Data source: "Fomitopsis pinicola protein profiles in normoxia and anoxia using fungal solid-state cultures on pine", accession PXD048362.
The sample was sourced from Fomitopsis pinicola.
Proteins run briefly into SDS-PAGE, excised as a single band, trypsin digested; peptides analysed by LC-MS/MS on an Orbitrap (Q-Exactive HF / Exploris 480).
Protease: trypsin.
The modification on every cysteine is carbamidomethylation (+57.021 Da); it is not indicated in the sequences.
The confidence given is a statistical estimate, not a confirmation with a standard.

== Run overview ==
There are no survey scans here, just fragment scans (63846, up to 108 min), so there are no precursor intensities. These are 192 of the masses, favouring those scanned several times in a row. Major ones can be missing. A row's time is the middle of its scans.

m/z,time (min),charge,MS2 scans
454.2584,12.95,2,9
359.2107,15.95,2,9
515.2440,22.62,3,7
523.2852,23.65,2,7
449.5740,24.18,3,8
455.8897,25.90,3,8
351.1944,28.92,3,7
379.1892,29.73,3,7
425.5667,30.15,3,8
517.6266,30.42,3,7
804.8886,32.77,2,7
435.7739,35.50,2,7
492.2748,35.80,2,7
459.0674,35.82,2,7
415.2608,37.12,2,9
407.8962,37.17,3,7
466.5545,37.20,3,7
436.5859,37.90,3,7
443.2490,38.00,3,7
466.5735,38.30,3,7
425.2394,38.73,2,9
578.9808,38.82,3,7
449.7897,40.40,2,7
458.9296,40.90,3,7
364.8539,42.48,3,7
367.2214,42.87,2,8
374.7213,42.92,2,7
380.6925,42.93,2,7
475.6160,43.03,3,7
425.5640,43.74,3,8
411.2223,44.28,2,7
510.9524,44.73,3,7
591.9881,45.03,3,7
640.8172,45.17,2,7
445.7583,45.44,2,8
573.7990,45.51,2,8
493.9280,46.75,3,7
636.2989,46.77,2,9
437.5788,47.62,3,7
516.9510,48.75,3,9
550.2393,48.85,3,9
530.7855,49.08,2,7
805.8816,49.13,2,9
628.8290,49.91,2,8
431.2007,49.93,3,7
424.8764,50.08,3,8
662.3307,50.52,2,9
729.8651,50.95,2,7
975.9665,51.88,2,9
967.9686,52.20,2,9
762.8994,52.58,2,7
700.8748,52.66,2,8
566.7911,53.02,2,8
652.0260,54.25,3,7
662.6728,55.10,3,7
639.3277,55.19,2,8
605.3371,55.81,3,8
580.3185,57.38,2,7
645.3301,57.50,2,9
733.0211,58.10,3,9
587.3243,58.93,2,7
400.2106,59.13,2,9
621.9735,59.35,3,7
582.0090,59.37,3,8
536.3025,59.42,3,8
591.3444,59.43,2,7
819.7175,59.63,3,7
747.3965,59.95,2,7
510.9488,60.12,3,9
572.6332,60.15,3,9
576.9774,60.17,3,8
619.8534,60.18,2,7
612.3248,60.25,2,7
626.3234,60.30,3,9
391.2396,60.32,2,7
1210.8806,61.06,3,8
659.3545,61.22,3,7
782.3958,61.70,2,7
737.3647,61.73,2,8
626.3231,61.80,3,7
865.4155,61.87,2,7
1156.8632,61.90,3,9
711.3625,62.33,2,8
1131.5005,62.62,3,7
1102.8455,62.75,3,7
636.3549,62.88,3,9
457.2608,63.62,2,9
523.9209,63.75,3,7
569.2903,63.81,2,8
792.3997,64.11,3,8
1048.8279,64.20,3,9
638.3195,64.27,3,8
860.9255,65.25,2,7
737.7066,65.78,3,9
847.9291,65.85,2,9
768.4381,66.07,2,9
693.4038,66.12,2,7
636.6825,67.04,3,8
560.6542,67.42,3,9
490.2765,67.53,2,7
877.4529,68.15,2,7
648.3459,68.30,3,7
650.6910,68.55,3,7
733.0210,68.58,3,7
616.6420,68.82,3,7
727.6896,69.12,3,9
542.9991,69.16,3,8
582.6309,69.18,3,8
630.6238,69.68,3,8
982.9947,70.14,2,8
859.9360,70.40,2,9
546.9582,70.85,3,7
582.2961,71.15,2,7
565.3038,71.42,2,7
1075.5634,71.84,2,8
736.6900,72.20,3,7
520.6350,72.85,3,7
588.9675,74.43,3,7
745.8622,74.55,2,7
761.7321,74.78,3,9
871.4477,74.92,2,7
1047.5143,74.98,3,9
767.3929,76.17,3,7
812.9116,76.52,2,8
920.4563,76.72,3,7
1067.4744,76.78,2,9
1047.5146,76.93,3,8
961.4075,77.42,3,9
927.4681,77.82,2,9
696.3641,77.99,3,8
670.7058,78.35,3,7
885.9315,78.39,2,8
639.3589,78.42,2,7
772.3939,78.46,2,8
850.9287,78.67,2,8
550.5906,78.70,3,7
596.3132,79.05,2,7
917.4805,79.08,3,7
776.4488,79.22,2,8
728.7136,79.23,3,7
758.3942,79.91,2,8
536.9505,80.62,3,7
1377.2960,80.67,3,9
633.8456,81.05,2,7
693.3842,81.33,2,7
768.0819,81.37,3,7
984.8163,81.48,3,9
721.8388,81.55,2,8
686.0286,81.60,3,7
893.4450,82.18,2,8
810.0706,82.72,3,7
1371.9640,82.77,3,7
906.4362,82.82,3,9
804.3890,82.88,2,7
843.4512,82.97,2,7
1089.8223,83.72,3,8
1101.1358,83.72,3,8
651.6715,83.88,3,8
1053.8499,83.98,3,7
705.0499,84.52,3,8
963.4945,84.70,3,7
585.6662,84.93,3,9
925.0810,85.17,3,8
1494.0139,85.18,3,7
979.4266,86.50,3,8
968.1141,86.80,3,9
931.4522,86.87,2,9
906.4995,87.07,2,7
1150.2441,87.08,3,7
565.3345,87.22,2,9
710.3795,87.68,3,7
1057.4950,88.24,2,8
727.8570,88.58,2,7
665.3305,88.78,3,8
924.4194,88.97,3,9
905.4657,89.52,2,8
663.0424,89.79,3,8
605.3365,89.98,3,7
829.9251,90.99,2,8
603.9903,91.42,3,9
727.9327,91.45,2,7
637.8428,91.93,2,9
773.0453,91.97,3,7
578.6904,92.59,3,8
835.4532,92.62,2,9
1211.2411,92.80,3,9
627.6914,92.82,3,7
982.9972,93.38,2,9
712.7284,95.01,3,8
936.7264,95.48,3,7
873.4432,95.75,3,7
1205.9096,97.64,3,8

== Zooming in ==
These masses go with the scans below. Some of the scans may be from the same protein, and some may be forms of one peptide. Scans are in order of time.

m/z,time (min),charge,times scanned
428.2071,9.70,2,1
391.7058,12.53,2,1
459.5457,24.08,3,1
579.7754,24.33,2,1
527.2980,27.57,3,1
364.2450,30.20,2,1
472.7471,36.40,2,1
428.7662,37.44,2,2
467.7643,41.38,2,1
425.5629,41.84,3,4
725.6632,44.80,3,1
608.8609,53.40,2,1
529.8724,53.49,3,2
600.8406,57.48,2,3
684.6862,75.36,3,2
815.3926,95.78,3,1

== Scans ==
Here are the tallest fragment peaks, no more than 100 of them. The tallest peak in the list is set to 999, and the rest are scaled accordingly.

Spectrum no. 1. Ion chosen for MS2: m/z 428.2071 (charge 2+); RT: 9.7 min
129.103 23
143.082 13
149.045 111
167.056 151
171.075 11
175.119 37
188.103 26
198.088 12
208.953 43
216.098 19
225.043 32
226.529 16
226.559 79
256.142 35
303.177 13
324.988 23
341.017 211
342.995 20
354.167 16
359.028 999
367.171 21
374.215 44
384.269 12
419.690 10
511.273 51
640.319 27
Suggested sequence: NTEHAQR (prob. 0.90)
From: Eukaryotic translation initiation factor 3 subunit L (FOMPIDRAFT_1112341, S8G3G7, Fomitopsis schrenkii)
Peaks accounted for: 175.119 y1 | 303.177 y2 | 374.215 y3 | 511.273 y4 | 256.142 y4^2 | 640.319 y5 | 216.098 b2 | 198.088 b2-H2O | 188.103 a2 | 419.690 precursor-NH3^2

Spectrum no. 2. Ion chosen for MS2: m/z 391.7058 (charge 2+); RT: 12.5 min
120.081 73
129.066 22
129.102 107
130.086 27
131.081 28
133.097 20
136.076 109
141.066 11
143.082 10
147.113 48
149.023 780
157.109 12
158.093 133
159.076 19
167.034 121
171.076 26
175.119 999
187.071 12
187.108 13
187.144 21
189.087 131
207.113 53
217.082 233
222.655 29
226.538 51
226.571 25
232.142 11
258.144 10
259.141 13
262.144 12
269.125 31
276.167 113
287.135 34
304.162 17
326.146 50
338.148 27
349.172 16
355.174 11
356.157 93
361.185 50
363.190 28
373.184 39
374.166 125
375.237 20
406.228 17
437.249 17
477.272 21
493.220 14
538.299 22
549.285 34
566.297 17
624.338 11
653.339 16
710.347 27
Suggested sequence: GTFASTAK (prob. 0.90)
From: MHD domain-containing protein (FOMPIDRAFT_1047112, S8EDP1, Fomitopsis schrenkii)
Peaks accounted for: 147.113 y1 | 406.228 y4 | 477.272 y5 | 624.338 y6 | 363.190 y7^2 | 159.076 b2 | 129.102 y1-H2O | 130.086 y1-NH3 | 304.162 y6-NH3^2 | 141.066 b2-H2O | 131.081 a2 | 120.081 immonium F

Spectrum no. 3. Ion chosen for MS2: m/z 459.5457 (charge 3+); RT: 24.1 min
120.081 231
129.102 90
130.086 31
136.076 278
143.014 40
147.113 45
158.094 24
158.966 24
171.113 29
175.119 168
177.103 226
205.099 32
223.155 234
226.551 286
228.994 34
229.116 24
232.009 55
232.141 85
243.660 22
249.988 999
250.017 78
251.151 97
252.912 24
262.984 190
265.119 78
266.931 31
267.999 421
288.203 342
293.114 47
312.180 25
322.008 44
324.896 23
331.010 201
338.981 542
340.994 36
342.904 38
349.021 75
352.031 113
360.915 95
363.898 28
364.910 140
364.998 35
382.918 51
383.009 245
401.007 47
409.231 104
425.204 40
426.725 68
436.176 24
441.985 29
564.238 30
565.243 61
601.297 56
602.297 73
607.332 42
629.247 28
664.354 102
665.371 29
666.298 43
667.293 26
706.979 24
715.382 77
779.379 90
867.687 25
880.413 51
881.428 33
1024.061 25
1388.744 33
Suggested sequence: GFYETDGPTPHR (prob. 0.99)
From: Fe2OG dioxygenase domain-containing protein (FOMPIDRAFT_1046000, S8G3A3, Fomitopsis schrenkii)
Peaks accounted for: 175.119 y1 | 312.180 y2 | 409.231 y3 | 607.332 y5 | 664.354 y6 | 779.379 y7 | 205.099 b2 | 158.094 y1-NH3 | 177.103 a2 | 120.081 immonium F | 136.076 immonium Y

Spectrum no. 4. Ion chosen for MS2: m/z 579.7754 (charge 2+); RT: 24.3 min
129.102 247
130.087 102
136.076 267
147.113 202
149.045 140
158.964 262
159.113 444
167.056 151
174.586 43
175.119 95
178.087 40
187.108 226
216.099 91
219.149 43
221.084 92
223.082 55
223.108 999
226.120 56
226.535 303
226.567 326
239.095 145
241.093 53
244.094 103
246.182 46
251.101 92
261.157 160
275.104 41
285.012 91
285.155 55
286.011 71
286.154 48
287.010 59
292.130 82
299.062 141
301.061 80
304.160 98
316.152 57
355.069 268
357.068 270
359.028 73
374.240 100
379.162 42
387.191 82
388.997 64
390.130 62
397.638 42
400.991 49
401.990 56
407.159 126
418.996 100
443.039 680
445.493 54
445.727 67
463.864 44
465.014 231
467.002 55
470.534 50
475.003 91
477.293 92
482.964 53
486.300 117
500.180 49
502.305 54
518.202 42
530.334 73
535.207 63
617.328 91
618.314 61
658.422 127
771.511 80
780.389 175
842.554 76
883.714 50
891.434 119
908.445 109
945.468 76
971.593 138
Suggested sequence: SYQYDQINK (prob. 0.99)
From: Eukaryotic translation initiation factor 3 subunit L (FOMPIDRAFT_1112341, S8G3G7, Fomitopsis schrenkii)
Peaks accounted for: 147.113 y1 | 261.157 y2 | 374.240 y3 | 502.305 y4 | 617.328 y5 | 780.389 y6 | 908.445 y7 | 251.101 b2 | 379.162 b3 | 129.102 y1-H2O | 130.087 y1-NH3 | 891.434 y7-NH3 | 445.727 y7-H2O^2 | 223.108 a2 | 407.159 internal QYD | 136.076 immonium Y
Probably co-isolated: SVEALKGVQVK, 2+, precursor 579.35. Ions: 187.108 b2 | 246.182 y2 | 316.152 b3 | 387.191 b4 | 530.334 y5 | 658.422 y6 | 771.511 y7 | 971.593 y9

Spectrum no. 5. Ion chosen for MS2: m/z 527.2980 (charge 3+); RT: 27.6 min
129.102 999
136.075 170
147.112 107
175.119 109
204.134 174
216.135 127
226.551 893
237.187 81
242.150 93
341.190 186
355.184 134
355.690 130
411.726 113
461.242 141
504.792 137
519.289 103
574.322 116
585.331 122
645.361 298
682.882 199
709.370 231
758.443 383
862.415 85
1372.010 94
Suggested sequence: SKINEHIIALQEGK (prob. 0.99)
From: Eukaryotic translation initiation factor 3 subunit L (FOMPIDRAFT_1112341, S8G3G7, Fomitopsis schrenkii)
Peaks accounted for: 147.112 y1 | 204.134 y2 | 461.242 y4 | 574.322 y5 | 645.361 y6 | 758.443 y7 | 504.792 y9^2 | 682.882 y12^2 | 216.135 b2 | 709.370 b6 | 355.184 b6^2 | 411.726 b7^2 | 129.102 y1-H2O | 242.150 internal LQ

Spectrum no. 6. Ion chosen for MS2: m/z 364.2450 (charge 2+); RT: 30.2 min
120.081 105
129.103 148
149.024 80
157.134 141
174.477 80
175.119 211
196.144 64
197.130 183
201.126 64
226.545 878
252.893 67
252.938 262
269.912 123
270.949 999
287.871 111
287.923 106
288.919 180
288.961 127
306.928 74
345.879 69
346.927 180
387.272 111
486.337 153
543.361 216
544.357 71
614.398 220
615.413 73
Suggested sequence: IAGVLVR (prob. 0.95)
From: cystathionine gamma-synthase (DAEQUDRAFT_474175, A0A165MX38, Daedalea quercina)
Peaks accounted for: 175.119 y1 | 387.272 y3 | 486.337 y4 | 543.361 y5 | 614.398 y6 | 157.134 a2

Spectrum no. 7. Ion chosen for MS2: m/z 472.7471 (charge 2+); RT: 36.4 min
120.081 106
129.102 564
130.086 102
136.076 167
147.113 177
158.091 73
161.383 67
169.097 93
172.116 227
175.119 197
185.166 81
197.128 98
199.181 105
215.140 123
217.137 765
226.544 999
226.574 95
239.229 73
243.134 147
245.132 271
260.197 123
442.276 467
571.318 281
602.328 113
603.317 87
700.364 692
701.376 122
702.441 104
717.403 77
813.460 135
Suggested sequence: MLEEPLGR (prob. 0.99)
From: SHSP domain-containing protein (FOMPIDRAFT_1021527, S8FVW5, Fomitopsis schrenkii)
Peaks accounted for: 175.119 y1 | 442.276 y4 | 571.318 y5 | 700.364 y6 | 245.132 b2 | 158.091 y1-NH3 | 217.137 a2 | 215.140 internal LE-CO | 243.134 internal LE

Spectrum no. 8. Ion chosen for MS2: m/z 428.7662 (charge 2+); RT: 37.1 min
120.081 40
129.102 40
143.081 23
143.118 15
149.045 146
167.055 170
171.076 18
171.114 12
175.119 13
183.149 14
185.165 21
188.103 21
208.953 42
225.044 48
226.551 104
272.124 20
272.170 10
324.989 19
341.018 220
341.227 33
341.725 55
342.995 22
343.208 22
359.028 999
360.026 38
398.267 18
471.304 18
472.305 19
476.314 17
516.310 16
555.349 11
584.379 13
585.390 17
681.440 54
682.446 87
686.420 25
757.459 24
Suggested sequence: VAGLVIER (prob. 0.75); else VAIVGELR (prob. 0.10)
More than one sequence is compatible with the scan.
From: FAD/NAD-binding domain-containing protein (FOMPIDRAFT_58838, S8FA24, Fomitopsis schrenkii), if the peptide is right
Fragments explained for the leading candidate: 175.119 y1 | 516.310 y4 | 686.420 y6 | 757.459 y7 | 171.114 b2 | 143.118 a2

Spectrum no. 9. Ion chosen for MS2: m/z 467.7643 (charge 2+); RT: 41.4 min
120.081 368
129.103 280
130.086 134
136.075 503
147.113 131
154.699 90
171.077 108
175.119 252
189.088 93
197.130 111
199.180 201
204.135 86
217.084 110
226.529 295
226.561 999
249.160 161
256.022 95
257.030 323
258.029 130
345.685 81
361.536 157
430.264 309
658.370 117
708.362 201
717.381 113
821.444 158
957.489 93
Suggested sequence: unknown

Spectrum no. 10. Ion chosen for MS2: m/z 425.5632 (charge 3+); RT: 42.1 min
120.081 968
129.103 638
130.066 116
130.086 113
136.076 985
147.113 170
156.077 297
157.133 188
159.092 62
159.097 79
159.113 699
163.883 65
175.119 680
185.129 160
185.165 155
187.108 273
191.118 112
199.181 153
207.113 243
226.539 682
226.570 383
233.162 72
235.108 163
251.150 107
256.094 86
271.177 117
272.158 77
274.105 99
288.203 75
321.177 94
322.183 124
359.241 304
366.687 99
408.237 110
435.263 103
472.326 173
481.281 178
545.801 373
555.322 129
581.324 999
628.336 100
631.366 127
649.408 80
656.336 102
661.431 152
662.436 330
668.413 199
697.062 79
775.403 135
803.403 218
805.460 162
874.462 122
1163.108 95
Suggested sequence: no confident match

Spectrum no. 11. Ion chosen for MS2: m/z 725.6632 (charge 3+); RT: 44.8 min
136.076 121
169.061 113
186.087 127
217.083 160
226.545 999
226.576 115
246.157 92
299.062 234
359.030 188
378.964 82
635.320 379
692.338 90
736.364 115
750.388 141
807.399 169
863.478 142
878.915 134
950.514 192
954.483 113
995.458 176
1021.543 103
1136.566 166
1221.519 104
Suggested sequence: GQTDQREQYDFATPYEAR (prob. 0.90)
From: Fe2OG dioxygenase domain-containing protein (FOMPIDRAFT_1046000, S8G3A3, Fomitopsis schrenkii)
Peaks accounted for: 246.157 y2 | 635.320 y5 | 736.364 y6 | 807.399 y7 | 954.483 y8 | 995.458 y16^2 | 186.087 b2 | 1221.519 b10 | 878.915 y14-NH3^2 | 169.061 b2-NH3 | 136.076 immonium Y
Probably co-isolated: TDVDASLQGGVYAR, 2+, precursor 726.36. Ions: 217.083 b2 | 750.388 y7 | 863.478 y8 | 950.514 y9 | 1021.543 y10

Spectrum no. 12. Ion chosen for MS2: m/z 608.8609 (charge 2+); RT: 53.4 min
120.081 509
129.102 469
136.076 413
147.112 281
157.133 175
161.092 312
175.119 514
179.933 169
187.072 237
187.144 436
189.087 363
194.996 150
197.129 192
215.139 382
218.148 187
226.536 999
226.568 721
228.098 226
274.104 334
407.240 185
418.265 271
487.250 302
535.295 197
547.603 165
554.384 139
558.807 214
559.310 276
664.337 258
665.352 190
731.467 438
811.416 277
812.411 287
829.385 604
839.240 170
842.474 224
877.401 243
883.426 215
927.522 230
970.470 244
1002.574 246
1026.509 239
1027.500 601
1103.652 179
Suggested sequence: LTDGVLTVTVAK (prob. 0.99)
From: SHSP domain-containing protein (FOMPIDRAFT_1021527, S8FVW5, Fomitopsis schrenkii)
Peaks accounted for: 147.112 y1 | 218.148 y2 | 418.265 y4 | 731.467 y7 | 1002.574 y10 | 1103.652 y11 | 215.139 b2 | 129.102 y1-H2O | 197.129 b2-H2O | 187.144 a2

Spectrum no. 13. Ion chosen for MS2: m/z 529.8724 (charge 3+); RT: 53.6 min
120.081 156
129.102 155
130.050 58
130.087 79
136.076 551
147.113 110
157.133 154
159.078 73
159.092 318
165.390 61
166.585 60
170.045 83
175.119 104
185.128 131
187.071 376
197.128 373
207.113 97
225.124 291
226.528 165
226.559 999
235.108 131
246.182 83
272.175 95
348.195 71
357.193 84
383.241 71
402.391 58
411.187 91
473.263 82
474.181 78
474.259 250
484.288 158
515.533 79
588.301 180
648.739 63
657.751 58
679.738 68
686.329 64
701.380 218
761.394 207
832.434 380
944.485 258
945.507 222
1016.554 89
Suggested sequence: no reliable match
Several fragments fit a peptide of similar m/z: LGWLNPETK, 2+, precursor 529.29. Ions: 147.113 y1 | 357.193 b3 | 474.259 y4 | 588.301 y5 | 701.380 y6 | 944.485 y8

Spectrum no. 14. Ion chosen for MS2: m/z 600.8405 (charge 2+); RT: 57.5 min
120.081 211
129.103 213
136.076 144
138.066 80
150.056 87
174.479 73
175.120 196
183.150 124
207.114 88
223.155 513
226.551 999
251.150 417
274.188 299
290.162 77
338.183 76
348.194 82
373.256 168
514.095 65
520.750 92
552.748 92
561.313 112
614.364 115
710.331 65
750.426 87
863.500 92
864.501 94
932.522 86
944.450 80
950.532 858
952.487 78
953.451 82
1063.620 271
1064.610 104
Suggested sequence: HLSLFLSEVR (prob. 0.99)
From: Eukaryotic translation initiation factor 3 subunit L (FOMPIDRAFT_1112341, S8G3G7, Fomitopsis schrenkii)
Peaks accounted for: 175.120 y1 | 274.188 y2 | 863.500 y7 | 950.532 y8 | 1063.620 y9 | 251.150 b2 | 338.183 b3 | 932.522 y8-H2O | 223.155 a2 | 348.194 internal SLF | 120.081 immonium F | 864.501 y7 M+1

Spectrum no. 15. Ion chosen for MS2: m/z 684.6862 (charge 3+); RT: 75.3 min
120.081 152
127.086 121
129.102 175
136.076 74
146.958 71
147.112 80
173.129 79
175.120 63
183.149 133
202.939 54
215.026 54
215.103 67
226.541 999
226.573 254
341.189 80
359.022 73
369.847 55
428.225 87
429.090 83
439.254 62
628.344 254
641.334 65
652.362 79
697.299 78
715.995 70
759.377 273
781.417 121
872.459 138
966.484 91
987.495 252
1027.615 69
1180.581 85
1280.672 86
Suggested sequence: IPIDVNEANVDLMSLSGHK (prob. 0.99)
From: cysteine desulfurase (DAEQUDRAFT_726113, A0A165QQU0, Daedalea quercina)
Peaks accounted for: 147.112 y1 | 341.189 y3 | 428.225 y4 | 628.344 y6 | 759.377 y7 | 872.459 y8 | 987.495 y9 | 439.254 b4 | 652.362 b6 | 781.417 b7 | 966.484 b9 | 1180.581 b11 | 129.102 y1-H2O | 183.149 a2

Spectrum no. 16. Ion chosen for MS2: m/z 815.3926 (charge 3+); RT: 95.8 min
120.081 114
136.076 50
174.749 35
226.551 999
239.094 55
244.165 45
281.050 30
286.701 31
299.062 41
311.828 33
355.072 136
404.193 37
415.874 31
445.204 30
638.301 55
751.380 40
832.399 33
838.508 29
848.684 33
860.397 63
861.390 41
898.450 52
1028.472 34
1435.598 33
Suggested sequence: MSRGEEGLPAFEELFLYACPK (prob. 0.90)
From: Eukaryotic translation initiation factor 3 subunit L (FOMPIDRAFT_1112341, S8G3G7, Fomitopsis schrenkii)
Peaks accounted for: 244.165 y2 | 404.193 y3 | 638.301 y5 | 751.380 y6 | 898.450 y7 | 860.397 b8 | 1028.472 b10 | 832.399 a8 | 445.204 internal PAFE | 120.081 immonium F | 136.076 immonium Y

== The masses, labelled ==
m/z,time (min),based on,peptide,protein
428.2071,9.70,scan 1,NTEHAQR,Eukaryotic translation initiation factor 3 subunit L (S8G3G7)
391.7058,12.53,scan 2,GTFASTAK,MHD domain-containing protein (S8EDP1)
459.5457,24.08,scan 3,GFYETDGPTPHR,Fe2OG dioxygenase domain-containing protein (S8G3A3)
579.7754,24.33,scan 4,SYQYDQINK,Eukaryotic translation initiation factor 3 subunit L (S8G3G7)
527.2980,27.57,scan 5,SKINEHIIALQEGK,Eukaryotic translation initiation factor 3 subunit L (S8G3G7)
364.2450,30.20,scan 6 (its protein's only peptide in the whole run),IAGVLVR,cystathionine gamma-synthase (A0A165MX38) (rests on one peptide)
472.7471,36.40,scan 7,MLEEPLGR,SHSP domain-containing protein (S8FVW5)
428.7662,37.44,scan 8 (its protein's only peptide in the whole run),VAGLVIER (uncertain),"FAD/NAD-binding domain-containing protein (S8FA24), if the peptide is right (rests on one peptide)"
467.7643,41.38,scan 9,unlabelled,-
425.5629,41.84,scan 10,unlabelled,-
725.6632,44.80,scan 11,GQTDQREQYDFATPYEAR,Fe2OG dioxygenase domain-containing protein (S8G3A3)
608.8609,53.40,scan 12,LTDGVLTVTVAK,SHSP domain-containing protein (S8FVW5)
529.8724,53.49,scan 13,unlabelled,-
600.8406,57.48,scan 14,HLSLFLSEVR,Eukaryotic translation initiation factor 3 subunit L (S8G3G7)
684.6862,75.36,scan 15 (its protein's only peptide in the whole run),IPIDVNEANVDLMSLSGHK,cysteine desulfurase (A0A165QQU0) (rests on one peptide)
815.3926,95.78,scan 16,MSRGEEGLPAFEELFLYACPK,Eukaryotic translation initiation factor 3 subunit L (S8G3G7)

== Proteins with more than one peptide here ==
- Scans 1, 4, 5, 14 and 16: 5 peptides of Eukaryotic translation initiation factor 3 subunit L (FOMPIDRAFT_1112341, S8G3G7, Fomitopsis schrenkii). These scans cover residues 230-243, 348-356, 395-415, 445-454 and 551-557 of its 603 residues.
- Scans 3 and 11: 2 peptides of Fe2OG dioxygenase domain-containing protein (FOMPIDRAFT_1046000, S8G3A3, Fomitopsis schrenkii). These scans cover residues 93-110 and 171-182 of its 364 residues.
- Scans 7 and 12: 2 peptides of SHSP domain-containing protein (FOMPIDRAFT_1021527, S8FVW5, Fomitopsis schrenkii). These scans cover residues 17-24 and 162-173 of its 185 residues.